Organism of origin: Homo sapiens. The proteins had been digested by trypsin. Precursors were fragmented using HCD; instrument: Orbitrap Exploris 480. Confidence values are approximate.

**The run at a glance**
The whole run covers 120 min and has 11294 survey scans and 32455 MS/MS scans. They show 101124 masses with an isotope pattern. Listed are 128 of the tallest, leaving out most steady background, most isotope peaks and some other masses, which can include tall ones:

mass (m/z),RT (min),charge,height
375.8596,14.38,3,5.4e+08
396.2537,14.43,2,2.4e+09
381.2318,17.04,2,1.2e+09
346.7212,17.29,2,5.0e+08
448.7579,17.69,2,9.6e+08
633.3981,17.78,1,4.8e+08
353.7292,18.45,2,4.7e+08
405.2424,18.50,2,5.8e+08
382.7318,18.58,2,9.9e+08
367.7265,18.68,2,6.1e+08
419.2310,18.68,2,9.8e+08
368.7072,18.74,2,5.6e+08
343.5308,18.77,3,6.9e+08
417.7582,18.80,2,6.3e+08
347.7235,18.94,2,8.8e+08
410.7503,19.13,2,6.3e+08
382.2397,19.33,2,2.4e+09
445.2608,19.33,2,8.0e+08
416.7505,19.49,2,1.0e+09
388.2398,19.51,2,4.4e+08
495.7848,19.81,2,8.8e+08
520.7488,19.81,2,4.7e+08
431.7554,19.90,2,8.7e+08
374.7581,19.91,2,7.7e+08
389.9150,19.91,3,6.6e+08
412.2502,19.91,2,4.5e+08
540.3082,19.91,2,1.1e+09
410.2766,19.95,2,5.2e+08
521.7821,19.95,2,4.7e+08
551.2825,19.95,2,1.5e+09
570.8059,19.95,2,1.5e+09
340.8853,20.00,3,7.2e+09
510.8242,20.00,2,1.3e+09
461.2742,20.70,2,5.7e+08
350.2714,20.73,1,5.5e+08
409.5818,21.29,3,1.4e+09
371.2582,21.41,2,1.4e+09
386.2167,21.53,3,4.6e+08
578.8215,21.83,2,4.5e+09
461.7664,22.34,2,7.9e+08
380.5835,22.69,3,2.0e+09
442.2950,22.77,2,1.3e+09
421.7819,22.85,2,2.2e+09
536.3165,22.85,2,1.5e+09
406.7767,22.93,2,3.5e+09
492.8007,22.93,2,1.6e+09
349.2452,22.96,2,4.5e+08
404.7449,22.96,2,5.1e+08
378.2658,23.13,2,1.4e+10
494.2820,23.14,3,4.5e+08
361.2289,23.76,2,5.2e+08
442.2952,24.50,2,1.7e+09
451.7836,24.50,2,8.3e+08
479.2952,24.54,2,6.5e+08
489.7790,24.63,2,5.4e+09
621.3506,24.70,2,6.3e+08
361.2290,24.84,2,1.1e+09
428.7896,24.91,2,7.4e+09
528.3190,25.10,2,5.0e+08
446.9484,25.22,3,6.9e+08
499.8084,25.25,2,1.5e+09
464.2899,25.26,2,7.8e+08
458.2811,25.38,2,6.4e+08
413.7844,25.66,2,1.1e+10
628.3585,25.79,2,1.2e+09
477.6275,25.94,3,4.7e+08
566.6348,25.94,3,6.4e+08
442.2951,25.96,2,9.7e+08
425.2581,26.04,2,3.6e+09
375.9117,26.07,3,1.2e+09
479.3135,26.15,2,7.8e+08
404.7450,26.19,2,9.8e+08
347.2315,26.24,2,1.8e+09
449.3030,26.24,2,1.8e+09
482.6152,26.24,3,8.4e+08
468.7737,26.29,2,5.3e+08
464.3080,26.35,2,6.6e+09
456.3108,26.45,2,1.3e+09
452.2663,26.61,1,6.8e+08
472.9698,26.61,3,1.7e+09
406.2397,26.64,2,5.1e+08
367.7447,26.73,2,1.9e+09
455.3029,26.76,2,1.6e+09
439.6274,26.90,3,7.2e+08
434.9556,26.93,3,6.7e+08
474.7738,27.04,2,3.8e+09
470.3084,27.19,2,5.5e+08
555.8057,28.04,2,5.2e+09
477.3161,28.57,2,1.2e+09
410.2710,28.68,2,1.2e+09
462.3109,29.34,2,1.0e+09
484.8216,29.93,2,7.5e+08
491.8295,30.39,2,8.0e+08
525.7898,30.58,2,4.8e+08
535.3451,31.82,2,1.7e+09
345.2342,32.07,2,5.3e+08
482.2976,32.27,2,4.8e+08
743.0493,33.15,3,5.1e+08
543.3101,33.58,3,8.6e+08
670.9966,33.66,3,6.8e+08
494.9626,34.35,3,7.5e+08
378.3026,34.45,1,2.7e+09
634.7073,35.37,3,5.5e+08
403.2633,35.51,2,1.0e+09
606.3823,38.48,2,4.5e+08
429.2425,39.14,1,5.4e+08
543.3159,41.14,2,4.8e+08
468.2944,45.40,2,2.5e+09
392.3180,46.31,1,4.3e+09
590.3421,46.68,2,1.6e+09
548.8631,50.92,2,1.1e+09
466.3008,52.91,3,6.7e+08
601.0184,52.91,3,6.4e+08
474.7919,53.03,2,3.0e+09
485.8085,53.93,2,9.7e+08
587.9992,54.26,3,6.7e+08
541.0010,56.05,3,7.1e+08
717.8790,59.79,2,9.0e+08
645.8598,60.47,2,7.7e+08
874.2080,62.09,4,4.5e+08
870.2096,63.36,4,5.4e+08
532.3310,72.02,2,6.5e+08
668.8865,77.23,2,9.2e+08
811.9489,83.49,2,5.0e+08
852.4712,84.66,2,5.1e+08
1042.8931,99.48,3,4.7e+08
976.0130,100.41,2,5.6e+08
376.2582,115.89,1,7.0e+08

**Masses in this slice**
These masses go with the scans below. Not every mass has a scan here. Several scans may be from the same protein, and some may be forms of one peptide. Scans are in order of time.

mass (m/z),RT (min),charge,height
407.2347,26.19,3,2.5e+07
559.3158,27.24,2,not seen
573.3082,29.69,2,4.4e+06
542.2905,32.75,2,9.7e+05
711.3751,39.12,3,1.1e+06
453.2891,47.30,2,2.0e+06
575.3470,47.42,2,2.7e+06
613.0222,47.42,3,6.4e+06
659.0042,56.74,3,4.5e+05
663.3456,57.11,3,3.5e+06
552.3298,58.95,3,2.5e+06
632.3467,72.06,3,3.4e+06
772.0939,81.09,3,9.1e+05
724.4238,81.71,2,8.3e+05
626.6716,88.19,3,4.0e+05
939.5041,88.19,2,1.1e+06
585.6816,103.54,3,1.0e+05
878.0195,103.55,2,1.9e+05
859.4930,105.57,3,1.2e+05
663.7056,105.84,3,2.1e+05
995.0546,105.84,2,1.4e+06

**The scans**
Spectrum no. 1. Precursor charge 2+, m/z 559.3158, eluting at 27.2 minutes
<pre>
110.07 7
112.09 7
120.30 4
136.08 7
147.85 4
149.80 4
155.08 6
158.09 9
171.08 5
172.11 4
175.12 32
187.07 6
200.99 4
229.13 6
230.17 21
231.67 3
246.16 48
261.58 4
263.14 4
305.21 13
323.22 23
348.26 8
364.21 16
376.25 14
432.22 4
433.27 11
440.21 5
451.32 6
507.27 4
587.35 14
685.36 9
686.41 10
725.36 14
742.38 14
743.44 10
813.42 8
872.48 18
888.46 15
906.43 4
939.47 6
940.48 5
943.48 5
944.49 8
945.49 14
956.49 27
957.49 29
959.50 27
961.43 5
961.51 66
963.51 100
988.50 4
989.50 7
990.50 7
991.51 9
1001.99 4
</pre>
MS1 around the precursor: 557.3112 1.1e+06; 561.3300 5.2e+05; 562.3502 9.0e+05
Matched peaks:
246.16 → y2
175.12 → y1
872.48 → b7
725.36 → y8-NH3
742.38 → y8
587.35 → b4
376.25 → b1
305.21 → whole tag
433.27 → b2
686.41 → b5
743.44 → b6
158.09 → y1-NH3
685.36 → y7
348.26 → a1
112.09 → immonium R-NH3
229.13 → y2-NH3
440.21 → PGVGE internal
432.22 → y4
ID: (tmtpro)-AGPGVGEAR
Assignment confidence: 99%
Close rivals: none

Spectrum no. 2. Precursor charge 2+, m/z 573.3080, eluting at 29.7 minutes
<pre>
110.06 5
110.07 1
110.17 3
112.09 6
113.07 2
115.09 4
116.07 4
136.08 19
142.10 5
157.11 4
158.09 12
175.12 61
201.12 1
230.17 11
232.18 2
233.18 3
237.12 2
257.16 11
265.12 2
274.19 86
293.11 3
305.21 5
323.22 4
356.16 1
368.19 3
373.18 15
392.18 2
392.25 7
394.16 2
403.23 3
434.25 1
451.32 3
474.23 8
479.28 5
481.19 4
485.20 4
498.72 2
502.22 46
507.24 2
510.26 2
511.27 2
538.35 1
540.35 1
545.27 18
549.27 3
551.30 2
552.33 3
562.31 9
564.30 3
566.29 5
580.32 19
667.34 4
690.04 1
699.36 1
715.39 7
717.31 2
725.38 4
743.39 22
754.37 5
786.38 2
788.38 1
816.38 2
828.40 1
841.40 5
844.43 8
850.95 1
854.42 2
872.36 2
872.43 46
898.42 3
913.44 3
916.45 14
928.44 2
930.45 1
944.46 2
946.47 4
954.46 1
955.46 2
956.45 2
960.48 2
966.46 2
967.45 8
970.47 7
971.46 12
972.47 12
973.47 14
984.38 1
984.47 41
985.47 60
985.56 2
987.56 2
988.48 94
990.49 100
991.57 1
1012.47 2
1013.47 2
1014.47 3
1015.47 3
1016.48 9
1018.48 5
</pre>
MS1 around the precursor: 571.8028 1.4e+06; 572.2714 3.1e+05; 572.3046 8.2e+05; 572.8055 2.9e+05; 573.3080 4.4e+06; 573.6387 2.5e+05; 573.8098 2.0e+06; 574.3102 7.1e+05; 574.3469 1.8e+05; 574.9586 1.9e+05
Matched peaks:
274.19 → y2
175.12 → y1
872.43 → b5
743.39 → b4
136.08 → immonium Y
580.32 → b3
158.09 → y1-NH3
257.16 → y2-NH3
562.31 → b3-H2O
844.43 → a5
715.39 → a4
392.25 → b1
112.09 → immonium R-NH3
479.28 → b2
566.29 → y4
754.37 → y6
305.21 → whole tag
157.11 → y1-H2O
725.38 → b4-H2O
667.34 → y5
481.19 → STYE internal
549.27 → y4-NH3
564.30 → precursor-H2O²⁺
403.23 → y3
552.33 → a3
394.16 → TYE internal
854.42 → b5-H2O
392.18 → YEV internal
ID: (tmtpro)-SSTYEVR
Assignment confidence: 99%
Close rivals: none

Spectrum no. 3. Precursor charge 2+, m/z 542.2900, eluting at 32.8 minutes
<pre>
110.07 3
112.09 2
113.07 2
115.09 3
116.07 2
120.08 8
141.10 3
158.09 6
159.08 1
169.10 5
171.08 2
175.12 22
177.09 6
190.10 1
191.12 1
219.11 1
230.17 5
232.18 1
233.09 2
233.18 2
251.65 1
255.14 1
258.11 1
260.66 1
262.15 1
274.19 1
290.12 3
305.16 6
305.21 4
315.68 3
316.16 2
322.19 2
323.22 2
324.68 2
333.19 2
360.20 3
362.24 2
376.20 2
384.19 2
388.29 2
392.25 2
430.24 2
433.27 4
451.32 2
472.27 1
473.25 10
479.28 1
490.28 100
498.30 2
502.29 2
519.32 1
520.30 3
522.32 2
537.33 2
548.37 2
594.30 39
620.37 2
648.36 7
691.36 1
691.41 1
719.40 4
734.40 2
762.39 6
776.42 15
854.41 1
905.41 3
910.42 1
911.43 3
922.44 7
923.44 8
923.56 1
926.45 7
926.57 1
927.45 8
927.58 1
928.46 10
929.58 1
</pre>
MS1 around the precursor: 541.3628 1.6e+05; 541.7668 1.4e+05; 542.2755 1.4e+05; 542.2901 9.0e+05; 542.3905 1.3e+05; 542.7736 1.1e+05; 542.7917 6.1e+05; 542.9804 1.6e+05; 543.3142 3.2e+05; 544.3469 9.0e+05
Matched peaks:
490.28 → y4
594.30 → b3
175.12 → y1
473.25 → y4-NH3
120.08 → immonium F
762.39 → b5
158.09 → y1-NH3
305.16 → y2-NH3
169.10 → PA internal
305.21 → whole tag
141.10 → PA-CO internal
316.16 → PAF internal
392.25 → b1
734.40 → a5
376.20 → y3-NH3
112.09 → immonium R-NH3
322.19 → y2
191.12 → AF-CO internal
472.27 → y4-H2O
479.28 → b2
219.11 → AF internal
691.36 → b4
ID: (tmtpro)-SSDPAFR
Assignment confidence: 98%
Close rivals: none

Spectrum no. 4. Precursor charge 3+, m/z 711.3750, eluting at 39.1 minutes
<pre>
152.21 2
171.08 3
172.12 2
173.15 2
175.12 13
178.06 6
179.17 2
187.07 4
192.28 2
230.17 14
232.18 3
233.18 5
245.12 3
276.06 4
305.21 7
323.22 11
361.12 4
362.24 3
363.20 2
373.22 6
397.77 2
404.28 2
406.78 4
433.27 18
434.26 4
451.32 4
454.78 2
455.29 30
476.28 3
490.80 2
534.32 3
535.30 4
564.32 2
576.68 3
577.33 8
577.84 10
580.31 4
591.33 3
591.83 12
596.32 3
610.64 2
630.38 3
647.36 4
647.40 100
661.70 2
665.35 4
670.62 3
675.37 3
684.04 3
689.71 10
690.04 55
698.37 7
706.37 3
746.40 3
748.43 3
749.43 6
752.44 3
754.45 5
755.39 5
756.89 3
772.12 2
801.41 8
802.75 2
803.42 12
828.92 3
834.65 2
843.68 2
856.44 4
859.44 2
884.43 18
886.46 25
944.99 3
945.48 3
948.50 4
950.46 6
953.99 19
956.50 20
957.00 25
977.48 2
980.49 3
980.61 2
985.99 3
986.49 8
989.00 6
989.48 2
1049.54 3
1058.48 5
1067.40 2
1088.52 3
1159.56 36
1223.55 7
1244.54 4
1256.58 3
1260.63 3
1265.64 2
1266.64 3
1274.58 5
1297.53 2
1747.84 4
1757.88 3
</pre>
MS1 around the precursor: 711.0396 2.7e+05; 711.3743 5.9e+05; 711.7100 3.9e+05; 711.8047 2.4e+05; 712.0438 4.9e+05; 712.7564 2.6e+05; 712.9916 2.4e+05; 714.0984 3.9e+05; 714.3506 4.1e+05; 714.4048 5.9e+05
Matched peaks:
690.04 → precursor-CH4SO³⁺
1159.56 → y11-CH4SO
455.29 → b3²⁺
886.46 → y8-CH4SO
175.12 → y1
591.83 → b6²⁺
803.42 → y7
577.33 → y5
1223.55 → y11
305.21 → whole tag
950.46 → y8
1274.58 → y12-CH4SO
665.35 → b7²⁺
706.37 → y6
362.24 → b1
1088.52 → y10-CH4SO
476.28 → y4
245.12 → y2-NH3
534.32 → b5²⁺
828.92 → b10²⁺
397.77 → b2²⁺
363.20 → y3
980.61 → b4
490.80 → b4²⁺
ID: (tmtpro)-GK(tmtpro)N(deam)ASDM(ox)PETITSR
Assignment confidence: 99%
Close rivals: none

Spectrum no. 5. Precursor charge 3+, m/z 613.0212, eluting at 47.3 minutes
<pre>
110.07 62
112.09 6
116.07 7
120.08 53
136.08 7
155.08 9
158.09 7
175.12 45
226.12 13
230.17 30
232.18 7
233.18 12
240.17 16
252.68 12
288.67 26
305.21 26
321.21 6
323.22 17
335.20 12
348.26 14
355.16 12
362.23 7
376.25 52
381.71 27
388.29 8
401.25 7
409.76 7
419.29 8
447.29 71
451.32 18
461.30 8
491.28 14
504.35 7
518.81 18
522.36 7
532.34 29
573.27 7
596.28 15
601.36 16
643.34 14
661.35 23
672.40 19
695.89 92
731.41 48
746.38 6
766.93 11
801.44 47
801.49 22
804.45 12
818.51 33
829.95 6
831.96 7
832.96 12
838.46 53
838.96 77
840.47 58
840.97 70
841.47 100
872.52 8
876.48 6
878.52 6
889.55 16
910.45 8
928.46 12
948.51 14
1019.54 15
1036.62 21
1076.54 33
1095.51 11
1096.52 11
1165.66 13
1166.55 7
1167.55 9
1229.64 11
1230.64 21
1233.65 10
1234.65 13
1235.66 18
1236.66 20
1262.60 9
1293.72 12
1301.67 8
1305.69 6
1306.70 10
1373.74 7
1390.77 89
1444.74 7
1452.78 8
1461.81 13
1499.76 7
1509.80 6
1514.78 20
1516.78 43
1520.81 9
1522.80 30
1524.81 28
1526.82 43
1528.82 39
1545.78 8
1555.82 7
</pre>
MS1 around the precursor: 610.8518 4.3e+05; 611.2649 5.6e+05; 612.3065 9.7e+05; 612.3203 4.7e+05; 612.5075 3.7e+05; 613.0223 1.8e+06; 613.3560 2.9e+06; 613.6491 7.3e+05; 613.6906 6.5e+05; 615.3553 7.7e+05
Matched peaks:
695.89 → y10²⁺
1390.77 → y10
447.29 → b2
120.08 → immonium F
376.25 → b1
731.41 → y11²⁺
801.44 → b6
175.12 → y1
818.51 → y4
305.21 → whole tag
801.49 → y4-NH3
1036.62 → y6
1230.64 → b10
672.40 → b5
518.81 → y6²⁺
601.36 → b4
889.55 → y5
1019.54 → b8
948.51 → b7
348.26 → a1
1461.81 → y11
1165.66 → y7
226.12 → APG internal
1293.72 → y9
355.16 → PGAE internal
419.29 → a2
872.52 → y5-NH3
158.09 → y1-NH3
409.76 → y4²⁺
401.25 → y4-NH3²⁺
573.27 → PGAEFA internal
1373.74 → y10-NH3
112.09 → immonium R-NH3
ID: (tmtpro)-AAPGAEFAPNK(tmtpro)R
Assignment confidence: 99%
Close rivals: none

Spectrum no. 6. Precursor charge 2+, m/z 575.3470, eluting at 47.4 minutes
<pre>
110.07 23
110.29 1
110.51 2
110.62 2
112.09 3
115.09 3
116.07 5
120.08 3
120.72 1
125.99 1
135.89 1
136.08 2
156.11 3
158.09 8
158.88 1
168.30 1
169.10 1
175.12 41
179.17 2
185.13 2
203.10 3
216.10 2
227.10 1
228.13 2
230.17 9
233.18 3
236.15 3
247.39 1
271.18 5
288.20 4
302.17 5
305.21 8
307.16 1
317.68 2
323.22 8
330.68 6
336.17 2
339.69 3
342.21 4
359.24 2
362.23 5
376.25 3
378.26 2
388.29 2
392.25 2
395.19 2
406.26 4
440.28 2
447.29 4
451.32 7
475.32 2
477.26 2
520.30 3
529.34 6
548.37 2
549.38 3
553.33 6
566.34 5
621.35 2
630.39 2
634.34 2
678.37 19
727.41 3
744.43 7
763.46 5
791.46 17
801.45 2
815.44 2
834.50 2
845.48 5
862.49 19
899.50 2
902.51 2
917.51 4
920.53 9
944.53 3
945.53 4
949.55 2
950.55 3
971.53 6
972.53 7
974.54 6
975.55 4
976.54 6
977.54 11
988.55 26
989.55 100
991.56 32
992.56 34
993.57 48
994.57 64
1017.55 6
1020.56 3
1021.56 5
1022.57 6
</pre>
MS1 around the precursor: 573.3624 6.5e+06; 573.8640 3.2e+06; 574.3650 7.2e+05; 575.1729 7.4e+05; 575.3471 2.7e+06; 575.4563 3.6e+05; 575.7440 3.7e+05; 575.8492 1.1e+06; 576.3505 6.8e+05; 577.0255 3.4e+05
Matched peaks:
175.12 → y1
678.37 → b4
862.49 → b6
791.46 → b5
305.21 → whole tag
158.09 → y1-NH3
744.43 → y7
529.34 → y5
763.46 → a5
271.18 → y2-NH3
566.34 → precursor-H2O²⁺
288.20 → y2
342.21 → y3-NH3
406.26 → b1
727.41 → y7-NH3
112.09 → immonium R-NH3
520.30 → b2
359.24 → y3
834.50 → a6
621.35 → b3
630.39 → y6
378.26 → a1
ID: (tmtpro)-TNTGLALR
Assignment confidence: 99%
Close rivals: none

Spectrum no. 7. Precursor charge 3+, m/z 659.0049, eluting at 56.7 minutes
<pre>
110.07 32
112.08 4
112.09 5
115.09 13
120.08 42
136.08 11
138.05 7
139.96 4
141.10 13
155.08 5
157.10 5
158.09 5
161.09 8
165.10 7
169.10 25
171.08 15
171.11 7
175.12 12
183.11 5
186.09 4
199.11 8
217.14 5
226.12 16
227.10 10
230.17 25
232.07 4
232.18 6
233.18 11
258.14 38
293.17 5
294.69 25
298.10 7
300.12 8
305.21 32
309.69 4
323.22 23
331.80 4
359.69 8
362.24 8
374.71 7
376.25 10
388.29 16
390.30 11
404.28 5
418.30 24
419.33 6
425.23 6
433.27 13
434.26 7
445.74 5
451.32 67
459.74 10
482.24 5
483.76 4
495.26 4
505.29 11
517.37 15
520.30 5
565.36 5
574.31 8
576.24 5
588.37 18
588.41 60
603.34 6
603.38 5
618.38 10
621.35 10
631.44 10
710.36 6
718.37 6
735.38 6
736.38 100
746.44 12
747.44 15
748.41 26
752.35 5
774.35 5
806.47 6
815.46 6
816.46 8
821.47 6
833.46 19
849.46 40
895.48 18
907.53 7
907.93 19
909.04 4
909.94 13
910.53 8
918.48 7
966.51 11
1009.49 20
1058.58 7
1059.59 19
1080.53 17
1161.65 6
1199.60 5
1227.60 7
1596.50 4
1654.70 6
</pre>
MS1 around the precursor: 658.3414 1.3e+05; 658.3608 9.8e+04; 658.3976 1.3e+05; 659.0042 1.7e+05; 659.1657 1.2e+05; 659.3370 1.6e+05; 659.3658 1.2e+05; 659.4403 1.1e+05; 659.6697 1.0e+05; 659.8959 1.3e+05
Matched peaks:
736.38 → b5
451.32 → y1
120.08 → immonium F
849.46 → b6
110.07 → immonium H
305.21 → whole tag
748.41 → y3
294.69 → y2²⁺
1009.49 → b7
895.48 → y4
588.37 → y2
1080.53 → b8
433.27 → b2
966.51 → y5
621.35 → b4
362.24 → b1
374.71 → y3²⁺
1227.60 → b9
821.47 → a6
603.34 → b4-H2O
718.37 → b5-H2O
1199.60 → a9
520.30 → b3
483.76 → y5²⁺
ID: (tmtpro)-GASTDIC(cam)AFC(cam)HK(tmtpro)
Assignment confidence: 99%
Close rivals: none

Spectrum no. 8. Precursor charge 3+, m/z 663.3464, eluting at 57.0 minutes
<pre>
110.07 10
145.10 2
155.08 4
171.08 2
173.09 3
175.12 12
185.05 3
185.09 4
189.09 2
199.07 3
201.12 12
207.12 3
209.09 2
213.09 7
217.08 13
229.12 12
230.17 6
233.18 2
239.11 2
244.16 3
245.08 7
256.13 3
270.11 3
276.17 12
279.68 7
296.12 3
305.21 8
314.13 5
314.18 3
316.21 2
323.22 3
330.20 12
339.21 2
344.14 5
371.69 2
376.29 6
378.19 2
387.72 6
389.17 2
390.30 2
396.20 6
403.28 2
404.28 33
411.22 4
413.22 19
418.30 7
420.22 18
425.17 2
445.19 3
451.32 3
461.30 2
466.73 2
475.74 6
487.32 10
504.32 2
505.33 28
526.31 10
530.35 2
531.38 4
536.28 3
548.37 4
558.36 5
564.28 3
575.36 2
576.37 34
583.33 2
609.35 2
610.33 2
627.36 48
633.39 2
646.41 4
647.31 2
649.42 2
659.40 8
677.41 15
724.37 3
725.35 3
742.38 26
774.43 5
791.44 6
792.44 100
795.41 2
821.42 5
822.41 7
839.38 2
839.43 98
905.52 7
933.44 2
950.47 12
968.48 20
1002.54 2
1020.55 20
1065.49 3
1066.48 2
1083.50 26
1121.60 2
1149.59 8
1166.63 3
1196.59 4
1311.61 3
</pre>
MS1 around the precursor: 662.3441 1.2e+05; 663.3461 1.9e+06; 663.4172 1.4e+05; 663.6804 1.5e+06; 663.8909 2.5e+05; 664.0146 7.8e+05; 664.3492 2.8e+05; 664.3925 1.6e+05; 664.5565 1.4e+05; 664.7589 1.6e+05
Matched peaks:
792.44 → b5
839.43 → y7
627.36 → y5
576.37 → b3
404.28 → b1
505.33 → b2
742.38 → y6
1083.50 → y9
1020.55 → b7
968.48 → y8
413.22 → y3
420.22 → y7²⁺
677.41 → b4
217.08 → TD internal
950.47 → y8-H2O
175.12 → y1
276.17 → y2
229.12 → DL internal
201.12 → DL-CO internal
110.07 → immonium H
487.32 → b2-H2O
526.31 → y4
1149.59 → b8
305.21 → whole tag
659.40 → b4-H2O
213.09 → PD internal
822.41 → y7-NH3
905.52 → b6
245.08 → DE internal
376.29 → a1
475.74 → y8-H2O²⁺
396.20 → y3-NH3
774.43 → b5-H2O
314.13 → PDT internal
344.14 → DLD internal
558.36 → b3-H2O
821.42 → y7-H2O
155.08 → TA-H2O internal
411.22 → y7-H2O²⁺
548.37 → a3
1196.59 → y10
185.09 → PD-CO internal
564.28 → PDTLH internal
725.35 → y6-NH3
1065.49 → y9-H2O
199.07 → TD-H2O internal
1311.61 → y11
314.18 → y5²⁺
296.12 → PDT-H2O internal
445.19 → TDLD internal
173.09 → TA internal
724.37 → y6-H2O
207.12 → y3²⁺
189.09 → TD-CO internal
609.35 → y5-H2O
1066.48 → y9-NH3
610.33 → y5-NH3
239.11 → HT internal
145.10 → TA-CO internal
1121.60 → a8
371.69 → y6²⁺
649.42 → a4
389.17 → TATD internal
1002.54 → b7-H2O
ID: (tmtpro)-VTATDLDEPDTLHTR
Assignment confidence: 99%
Close rivals: none

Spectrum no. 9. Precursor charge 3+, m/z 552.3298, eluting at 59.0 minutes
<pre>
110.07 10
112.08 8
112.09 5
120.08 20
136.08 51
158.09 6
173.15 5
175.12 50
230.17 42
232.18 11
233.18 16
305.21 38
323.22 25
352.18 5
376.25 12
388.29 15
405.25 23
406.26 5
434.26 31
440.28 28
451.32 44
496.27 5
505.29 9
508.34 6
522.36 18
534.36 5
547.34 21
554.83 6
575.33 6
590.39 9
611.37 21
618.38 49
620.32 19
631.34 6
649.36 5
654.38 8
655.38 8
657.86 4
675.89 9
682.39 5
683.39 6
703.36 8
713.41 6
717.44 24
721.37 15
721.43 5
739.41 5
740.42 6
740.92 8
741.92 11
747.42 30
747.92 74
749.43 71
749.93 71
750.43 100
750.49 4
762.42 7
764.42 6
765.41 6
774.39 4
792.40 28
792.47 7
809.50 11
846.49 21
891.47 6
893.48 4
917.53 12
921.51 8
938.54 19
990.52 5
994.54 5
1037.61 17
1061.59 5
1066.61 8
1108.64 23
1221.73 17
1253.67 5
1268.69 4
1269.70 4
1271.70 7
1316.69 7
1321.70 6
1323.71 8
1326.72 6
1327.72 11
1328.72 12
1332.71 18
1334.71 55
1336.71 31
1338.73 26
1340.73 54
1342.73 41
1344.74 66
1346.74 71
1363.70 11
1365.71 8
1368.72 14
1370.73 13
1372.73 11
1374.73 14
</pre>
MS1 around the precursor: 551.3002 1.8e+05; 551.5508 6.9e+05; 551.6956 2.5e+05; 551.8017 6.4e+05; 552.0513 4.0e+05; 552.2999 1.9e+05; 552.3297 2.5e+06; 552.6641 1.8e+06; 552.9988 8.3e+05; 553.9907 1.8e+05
Matched peaks:
175.12 → y1
618.38 → b3
305.21 → whole tag
434.26 → b1
717.44 → b4
1108.64 → y7
405.25 → y4²⁺
611.37 → y8²⁺
547.34 → b2
846.49 → b5
938.54 → y5
1037.61 → y6
1221.73 → y8
917.53 → b6
809.50 → y4
921.51 → y5-NH3
792.47 → y4-NH3
158.09 → y1-NH3
764.42 → EAMK(tmtpro) internal
554.83 → y7²⁺
406.26 → a1
721.43 → y3-NH3
112.09 → immonium R-NH3
ID: (tmtpro)-ELAVEAMK(tmtpro)R
Assignment confidence: 99%
Close rivals: none

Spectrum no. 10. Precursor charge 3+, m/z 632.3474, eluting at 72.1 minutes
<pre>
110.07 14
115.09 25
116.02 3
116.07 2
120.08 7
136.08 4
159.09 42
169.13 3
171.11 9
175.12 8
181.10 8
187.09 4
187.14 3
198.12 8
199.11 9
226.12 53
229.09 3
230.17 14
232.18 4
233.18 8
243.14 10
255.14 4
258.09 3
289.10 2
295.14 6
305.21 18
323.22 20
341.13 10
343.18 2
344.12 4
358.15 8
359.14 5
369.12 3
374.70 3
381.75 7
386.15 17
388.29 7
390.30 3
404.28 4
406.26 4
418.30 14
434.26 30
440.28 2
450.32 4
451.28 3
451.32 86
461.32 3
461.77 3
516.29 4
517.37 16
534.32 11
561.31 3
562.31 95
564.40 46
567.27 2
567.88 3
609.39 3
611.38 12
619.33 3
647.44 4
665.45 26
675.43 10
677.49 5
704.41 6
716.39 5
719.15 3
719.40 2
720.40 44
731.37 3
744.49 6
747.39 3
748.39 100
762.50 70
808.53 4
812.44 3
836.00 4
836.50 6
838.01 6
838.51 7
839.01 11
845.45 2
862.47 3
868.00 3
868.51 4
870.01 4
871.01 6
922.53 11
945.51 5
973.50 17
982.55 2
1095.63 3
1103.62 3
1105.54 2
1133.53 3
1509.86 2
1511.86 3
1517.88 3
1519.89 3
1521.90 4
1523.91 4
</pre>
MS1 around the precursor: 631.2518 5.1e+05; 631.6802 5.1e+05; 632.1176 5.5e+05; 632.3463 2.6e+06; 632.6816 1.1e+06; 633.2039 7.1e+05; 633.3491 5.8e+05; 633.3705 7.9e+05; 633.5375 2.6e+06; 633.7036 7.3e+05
Matched peaks:
748.39 → b3
562.31 → b2
451.32 → y1
762.50 → y4
226.12 → PQ internal
564.40 → y2
720.40 → a3
159.09 → immonium W
434.26 → b1
665.45 → y3
305.21 → whole tag
386.15 → PQC(cam) internal
973.50 → b5
922.53 → y5
534.32 → a2
341.13 → C(cam)PT-H2O internal
199.11 → PT internal
171.11 → PT-CO internal
198.12 → PQ-CO internal
181.10 → PT-H2O internal
381.75 → y4²⁺
744.49 → y4-H2O
945.51 → a5
359.14 → C(cam)PT internal
647.44 → y3-H2O
406.26 → a1
258.09 → C(cam)P internal
461.77 → y5²⁺
1133.53 → b6
731.37 → b3-NH3
845.45 → b4
1105.54 → a6
289.10 → QC(cam) internal
ID: (tmtpro)-EQWPQC(cam)PTIK(tmtpro)
Assignment confidence: 99%
Close rivals: none

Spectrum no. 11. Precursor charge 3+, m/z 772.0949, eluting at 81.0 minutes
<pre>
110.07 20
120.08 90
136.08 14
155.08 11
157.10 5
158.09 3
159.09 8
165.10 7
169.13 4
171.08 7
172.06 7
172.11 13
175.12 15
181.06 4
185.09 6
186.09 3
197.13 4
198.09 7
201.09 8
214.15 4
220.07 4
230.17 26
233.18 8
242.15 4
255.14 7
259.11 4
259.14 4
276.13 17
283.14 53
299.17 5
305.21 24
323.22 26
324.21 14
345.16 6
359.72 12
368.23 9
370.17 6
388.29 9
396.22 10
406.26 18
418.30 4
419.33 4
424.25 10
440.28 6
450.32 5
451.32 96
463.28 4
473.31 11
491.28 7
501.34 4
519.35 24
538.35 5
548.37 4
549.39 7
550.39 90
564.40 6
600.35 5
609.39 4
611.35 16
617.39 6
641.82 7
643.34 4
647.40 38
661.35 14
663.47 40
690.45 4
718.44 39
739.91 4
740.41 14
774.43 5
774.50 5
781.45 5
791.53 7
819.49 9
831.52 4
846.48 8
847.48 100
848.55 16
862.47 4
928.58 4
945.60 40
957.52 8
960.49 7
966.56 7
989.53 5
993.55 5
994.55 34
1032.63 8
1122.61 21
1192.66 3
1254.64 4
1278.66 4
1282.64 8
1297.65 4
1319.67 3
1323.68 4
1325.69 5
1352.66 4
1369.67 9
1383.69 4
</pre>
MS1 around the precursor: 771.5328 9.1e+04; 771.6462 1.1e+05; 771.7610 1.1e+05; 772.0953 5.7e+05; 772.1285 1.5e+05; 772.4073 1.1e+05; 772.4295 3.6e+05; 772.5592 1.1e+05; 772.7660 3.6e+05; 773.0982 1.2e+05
Matched peaks:
847.48 → b5
451.32 → y1
550.39 → y2
120.08 → immonium F
283.14 → PGQ internal
663.47 → y3
945.60 → y6
718.44 → b4
647.40 → b3
994.55 → b6
305.21 → whole tag
519.35 → b2
1122.61 → b7
406.26 → b1
276.13 → FQ internal
848.55 → y5
155.08 → PG internal
473.31 → y6²⁺
396.22 → PGQI internal
1369.67 → b9
819.49 → a5
1282.64 → b8
201.09 → AE internal
1032.63 → y7
966.56 → a6
791.53 → y4
370.17 → SPGQ internal
185.09 → SP internal
299.17 → GQI internal
157.10 → SP-CO internal
774.50 → y4-NH3
214.15 → IQ-CO internal
242.15 → IQ internal
1254.64 → a8
690.45 → a4
501.34 → b2-H2O
831.52 → y5-NH3
928.58 → y6-NH3
186.09 → GQ internal
1192.66 → y8
158.09 → GQ-CO internal
ID: (tmtpro)-TIQAEFQC(cam)SPGQIVK(tmtpro)
Assignment confidence: 99%
Close rivals: none

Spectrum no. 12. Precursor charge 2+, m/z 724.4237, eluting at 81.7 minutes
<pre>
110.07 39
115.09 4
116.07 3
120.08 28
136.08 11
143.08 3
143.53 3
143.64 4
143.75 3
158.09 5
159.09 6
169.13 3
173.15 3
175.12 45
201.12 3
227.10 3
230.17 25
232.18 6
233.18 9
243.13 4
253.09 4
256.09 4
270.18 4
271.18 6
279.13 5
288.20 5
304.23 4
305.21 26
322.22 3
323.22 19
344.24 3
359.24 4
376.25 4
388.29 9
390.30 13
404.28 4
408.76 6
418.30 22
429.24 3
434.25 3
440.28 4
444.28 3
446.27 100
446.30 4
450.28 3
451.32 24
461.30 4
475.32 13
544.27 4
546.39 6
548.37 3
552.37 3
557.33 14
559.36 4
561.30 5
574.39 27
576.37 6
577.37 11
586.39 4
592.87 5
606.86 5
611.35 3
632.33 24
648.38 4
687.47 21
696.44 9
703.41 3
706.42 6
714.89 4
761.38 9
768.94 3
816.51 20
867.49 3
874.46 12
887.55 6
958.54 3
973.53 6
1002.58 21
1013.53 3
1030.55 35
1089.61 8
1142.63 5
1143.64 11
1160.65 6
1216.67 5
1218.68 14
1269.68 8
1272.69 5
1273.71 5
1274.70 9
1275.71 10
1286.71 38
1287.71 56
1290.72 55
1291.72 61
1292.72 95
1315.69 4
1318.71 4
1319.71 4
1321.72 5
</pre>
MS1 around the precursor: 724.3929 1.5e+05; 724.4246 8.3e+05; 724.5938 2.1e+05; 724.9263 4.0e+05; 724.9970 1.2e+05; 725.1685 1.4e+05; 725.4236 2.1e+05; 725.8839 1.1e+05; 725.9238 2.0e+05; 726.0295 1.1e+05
Matched peaks:
446.27 → y4
175.12 → y1
1030.55 → y10
574.39 → b3
305.21 → whole tag
632.33 → y6
418.30 → b1
1002.58 → b7
687.47 → b4
816.51 → b5
475.32 → b2
390.30 → a1
874.46 → y8
761.38 → y7
1089.61 → b8
887.55 → b6
973.53 → y9
271.18 → y2-NH3
1160.65 → b9
546.39 → a3
561.30 → y5
158.09 → y1-NH3
288.20 → y2
1142.63 → b9-H2O
270.18 → GVL internal
544.27 → y5-NH3
359.24 → y3
429.24 → y4-NH3
1013.53 → y10-NH3
ID: (tmtpro)-LGVLEADSAIR
Assignment confidence: 99%
Close rivals: none

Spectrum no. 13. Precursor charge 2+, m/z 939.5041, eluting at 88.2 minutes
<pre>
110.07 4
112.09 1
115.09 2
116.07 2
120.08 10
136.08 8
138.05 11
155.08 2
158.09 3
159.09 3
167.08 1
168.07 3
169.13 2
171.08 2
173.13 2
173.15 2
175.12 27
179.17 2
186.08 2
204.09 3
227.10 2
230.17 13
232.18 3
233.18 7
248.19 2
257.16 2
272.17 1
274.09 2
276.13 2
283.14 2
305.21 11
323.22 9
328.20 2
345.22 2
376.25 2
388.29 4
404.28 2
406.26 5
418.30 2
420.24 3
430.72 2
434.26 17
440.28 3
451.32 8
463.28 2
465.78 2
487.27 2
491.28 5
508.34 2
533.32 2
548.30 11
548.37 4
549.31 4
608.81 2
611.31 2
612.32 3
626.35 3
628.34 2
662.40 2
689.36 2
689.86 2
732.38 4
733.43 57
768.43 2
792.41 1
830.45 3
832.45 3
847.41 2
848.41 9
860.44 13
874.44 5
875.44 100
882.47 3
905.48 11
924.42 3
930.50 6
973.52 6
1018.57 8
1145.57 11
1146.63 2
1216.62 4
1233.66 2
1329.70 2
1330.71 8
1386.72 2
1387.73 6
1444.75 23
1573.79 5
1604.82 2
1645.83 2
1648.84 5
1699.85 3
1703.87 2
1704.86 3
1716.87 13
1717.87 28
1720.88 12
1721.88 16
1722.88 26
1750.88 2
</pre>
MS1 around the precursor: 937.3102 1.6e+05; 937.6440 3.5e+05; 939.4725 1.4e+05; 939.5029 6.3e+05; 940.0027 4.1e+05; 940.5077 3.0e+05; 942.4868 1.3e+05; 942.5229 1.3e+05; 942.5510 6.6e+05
Matched peaks:
733.43 → y7
175.12 → y1
1444.75 → y15
434.26 → b1
860.44 → b6
905.48 → y9
1145.57 → b9
305.21 → whole tag
548.30 → b3
120.08 → immonium F
1330.71 → y13
1018.57 → y10
973.52 → b7
930.50 → precursor-H2O²⁺
1387.73 → y14
406.26 → a1
491.28 → b2
549.31 → y5
732.38 → b5
1216.62 → b10
832.45 → a6
158.09 → y1-NH3
830.45 → y8-H2O
1329.70 → b11
345.22 → y3
1386.72 → b12
1233.66 → y12
328.20 → y3-NH3
662.40 → y6
1604.82 → b14
155.08 → GP internal
276.13 → GFA internal
257.16 → y2-NH3
1146.63 → y11
463.28 → a2
112.09 → immonium R-NH3
ID: (tmtpro)-EGGPSQIGDALGFAVR
Assignment confidence: 99%
Close rivals: none

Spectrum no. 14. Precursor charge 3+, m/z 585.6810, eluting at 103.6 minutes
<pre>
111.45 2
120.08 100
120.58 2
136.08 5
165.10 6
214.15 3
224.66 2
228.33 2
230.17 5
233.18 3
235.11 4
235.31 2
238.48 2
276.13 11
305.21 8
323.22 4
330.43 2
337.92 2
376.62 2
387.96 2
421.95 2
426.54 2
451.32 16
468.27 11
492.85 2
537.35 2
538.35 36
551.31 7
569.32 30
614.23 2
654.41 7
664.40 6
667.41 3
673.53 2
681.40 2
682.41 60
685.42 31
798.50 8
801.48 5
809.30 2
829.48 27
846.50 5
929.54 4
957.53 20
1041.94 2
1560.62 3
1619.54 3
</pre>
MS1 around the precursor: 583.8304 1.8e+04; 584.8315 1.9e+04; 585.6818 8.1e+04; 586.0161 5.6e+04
Matched peaks:
120.08 → immonium F
682.41 → b3
538.35 → y2
685.42 → y3
569.32 → b2
829.48 → b4
957.53 → b5
451.32 → y1
468.27 → b1
276.13 → FQ internal
798.50 → y4
305.21 → whole tag
551.31 → b2-H2O
654.41 → a3
664.40 → b3-H2O
136.08 → immonium Y
801.48 → a4
929.54 → a5
235.11 → FS internal
667.41 → y3-H2O
ID: (tmtpro)-YTLFQIFSK(tmtpro)
Assignment confidence: 99%
Close rivals: none

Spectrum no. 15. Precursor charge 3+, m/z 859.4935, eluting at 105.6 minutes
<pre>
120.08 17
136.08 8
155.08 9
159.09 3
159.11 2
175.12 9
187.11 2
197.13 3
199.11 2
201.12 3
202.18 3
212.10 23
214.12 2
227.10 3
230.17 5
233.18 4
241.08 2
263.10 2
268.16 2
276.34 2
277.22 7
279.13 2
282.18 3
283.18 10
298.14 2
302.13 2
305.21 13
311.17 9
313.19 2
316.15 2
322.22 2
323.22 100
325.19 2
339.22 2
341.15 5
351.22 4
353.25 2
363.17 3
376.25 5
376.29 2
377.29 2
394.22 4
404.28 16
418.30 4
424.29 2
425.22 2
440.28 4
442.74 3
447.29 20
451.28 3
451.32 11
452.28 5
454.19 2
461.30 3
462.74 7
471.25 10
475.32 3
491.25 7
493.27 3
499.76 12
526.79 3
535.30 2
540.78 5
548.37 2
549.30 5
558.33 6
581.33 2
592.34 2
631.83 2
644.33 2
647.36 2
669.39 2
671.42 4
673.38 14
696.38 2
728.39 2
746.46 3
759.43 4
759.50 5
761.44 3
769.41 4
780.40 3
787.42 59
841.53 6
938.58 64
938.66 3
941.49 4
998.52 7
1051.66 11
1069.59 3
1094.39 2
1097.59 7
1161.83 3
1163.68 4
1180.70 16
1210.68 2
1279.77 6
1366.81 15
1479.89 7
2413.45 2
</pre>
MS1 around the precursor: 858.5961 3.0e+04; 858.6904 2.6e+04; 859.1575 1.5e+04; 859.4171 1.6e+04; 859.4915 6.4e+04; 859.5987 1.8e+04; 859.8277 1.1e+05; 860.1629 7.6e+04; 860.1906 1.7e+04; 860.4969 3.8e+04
Matched peaks:
938.58 → y9
787.42 → b5
212.10 → PGG internal
447.29 → b2
1180.70 → y11
1366.81 → y13
673.38 → b4
305.21 → whole tag
1051.66 → y10
175.12 → y1
311.17 → PGGV internal
1479.89 → y14
998.52 → b8
1097.59 → b9
1279.77 → y12
841.53 → y8
558.33 → y5
376.25 → b1
341.15 → PEN internal
671.42 → y6
769.41 → b5-H2O
1163.68 → y11-NH3
759.43 → a5
941.49 → b7
1069.59 → a9
316.15 → SVE internal
1210.68 → b10
268.16 → LPG internal
298.14 → APE internal
214.12 → GGV internal
313.19 → LAQ internal
ID: (tmtpro)-AAPENPGGVLSVELPGLLAQLAR
Assignment confidence: 99%
Close rivals: none

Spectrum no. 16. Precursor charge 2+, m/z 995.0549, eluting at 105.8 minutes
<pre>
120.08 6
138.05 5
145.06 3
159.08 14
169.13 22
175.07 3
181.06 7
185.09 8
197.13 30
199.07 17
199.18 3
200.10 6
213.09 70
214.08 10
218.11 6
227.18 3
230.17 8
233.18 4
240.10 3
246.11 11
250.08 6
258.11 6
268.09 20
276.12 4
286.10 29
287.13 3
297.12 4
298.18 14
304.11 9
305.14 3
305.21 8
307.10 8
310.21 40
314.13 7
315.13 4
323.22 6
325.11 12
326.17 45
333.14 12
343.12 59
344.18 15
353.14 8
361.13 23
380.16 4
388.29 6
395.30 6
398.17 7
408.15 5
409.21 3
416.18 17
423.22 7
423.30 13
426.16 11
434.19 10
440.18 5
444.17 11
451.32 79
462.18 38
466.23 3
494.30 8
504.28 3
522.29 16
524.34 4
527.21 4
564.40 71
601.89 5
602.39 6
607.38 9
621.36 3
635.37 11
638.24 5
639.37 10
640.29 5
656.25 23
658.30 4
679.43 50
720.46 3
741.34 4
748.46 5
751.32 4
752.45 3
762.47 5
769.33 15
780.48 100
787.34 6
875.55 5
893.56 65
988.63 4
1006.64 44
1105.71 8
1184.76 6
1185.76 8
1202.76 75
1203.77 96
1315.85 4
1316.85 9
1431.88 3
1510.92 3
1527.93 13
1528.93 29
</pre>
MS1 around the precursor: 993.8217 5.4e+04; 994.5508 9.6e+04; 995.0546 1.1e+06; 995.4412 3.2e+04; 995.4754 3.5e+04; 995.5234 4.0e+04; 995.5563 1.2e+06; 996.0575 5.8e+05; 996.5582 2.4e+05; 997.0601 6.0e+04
Matched peaks:
780.48 → y4
1203.77 → y8 13C
451.32 → y1
1202.76 → y8
564.40 → y2
213.09 → PD internal
893.56 → y5
343.12 → b4-H2O
679.43 → y3
326.17 → PDL internal
1006.64 → y6
310.21 → LPV internal
462.18 → b5
197.13 → PV internal
286.10 → b3-H2O
656.25 → b7-H2O
361.13 → b4
169.13 → PV-CO internal
199.07 → b2-H2O
522.29 → PDLPV internal
769.33 → b8-H2O
159.08 → GT internal
423.30 → LPVL internal
1527.93 → y11
333.14 → a4
444.17 → b5-H2O
246.11 → SGT internal
635.37 → PDLPVL internal
639.37 → PVLLTD internal
434.19 → a5
304.11 → b3
305.21 → whole tag
1105.71 → y7
185.09 → PD-CO internal
423.22 → PDLP internal
314.13 → TPD internal
602.39 → y8²⁺ 13C
787.34 → b8
1184.76 → y8-H2O
762.47 → y4-H2O
875.55 → y5-H2O
601.89 → y8²⁺
1315.85 → y9
276.12 → a3
524.34 → PVLLT internal
988.63 → y6-H2O
175.07 → SS internal
199.18 → LL-CO internal
227.18 → LL internal
145.06 → SG internal
ID: (ac)-SSSGTPDLPVLLTDLK(tmtpro)
Assignment confidence: 99%
Close rivals: none

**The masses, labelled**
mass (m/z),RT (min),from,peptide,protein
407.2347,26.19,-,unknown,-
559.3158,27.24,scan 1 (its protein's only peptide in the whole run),(tmtpro)-AGPGVGEAR,CCDC8 (rests on one peptide)
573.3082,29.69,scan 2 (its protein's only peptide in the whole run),(tmtpro)-SSTYEVR,ISG15 (rests on one peptide)
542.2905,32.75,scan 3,(tmtpro)-SSDPAFR,"DSC1, a contaminant"
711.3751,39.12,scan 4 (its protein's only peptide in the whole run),(tmtpro)-GK(tmtpro)N(deam)ASDM(ox)PETITSR,HM13 (rests on one peptide)
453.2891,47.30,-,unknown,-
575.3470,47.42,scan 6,(tmtpro)-TNTGLALR,VWF
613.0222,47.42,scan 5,(tmtpro)-AAPGAEFAPNK(tmtpro)R,NONO
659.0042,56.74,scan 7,(tmtpro)-GASTDIC(cam)AFC(cam)HK(tmtpro),FBLIM1
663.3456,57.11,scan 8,(tmtpro)-VTATDLDEPDTLHTR,"DSC1, a contaminant"
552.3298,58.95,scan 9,(tmtpro)-ELAVEAMK(tmtpro)R,FBLIM1
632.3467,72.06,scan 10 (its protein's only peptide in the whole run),(tmtpro)-EQWPQC(cam)PTIK(tmtpro),CTSB (rests on one peptide)
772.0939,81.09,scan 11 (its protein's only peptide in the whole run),(tmtpro)-TIQAEFQC(cam)SPGQIVK(tmtpro),CCN3 (rests on one peptide)
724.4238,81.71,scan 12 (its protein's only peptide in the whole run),(tmtpro)-LGVLEADSAIR,C11orf68 (rests on one peptide)
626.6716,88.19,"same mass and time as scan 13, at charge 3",(tmtpro)-EGGPSQIGDALGFAVR,VWF
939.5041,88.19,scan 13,(tmtpro)-EGGPSQIGDALGFAVR,VWF
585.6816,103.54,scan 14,(tmtpro)-YTLFQIFSK(tmtpro),VWF
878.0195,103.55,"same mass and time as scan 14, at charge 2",(tmtpro)-YTLFQIFSK(tmtpro),VWF
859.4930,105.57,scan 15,(tmtpro)-AAPENPGGVLSVELPGLLAQLAR,a variant or close relative of ESYT2
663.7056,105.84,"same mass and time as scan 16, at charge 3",(ac)-SSSGTPDLPVLLTDLK(tmtpro),ALDH1A1
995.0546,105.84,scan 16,(ac)-SSSGTPDLPVLLTDLK(tmtpro),ALDH1A1

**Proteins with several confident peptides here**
- Scans 3 and 8: 2 peptides of Desmocollin-1 (DSC1, Q08554), a common contaminant. These scans cover residues 64-70 and 264-278 of its 894 residues.
- Scans 6, 13 and 14: 3 peptides of von Willebrand factor (VWF, P04275). These scans cover residues 1363-1371, 1576-1583 and 1764-1779 of its 2813 residues.
- Scans 7 and 9: 2 peptides of Filamin-binding LIM protein 1 (FBLIM1, Q8WUP2). These scans cover residues 177-188 and 194-202 of its 373 residues.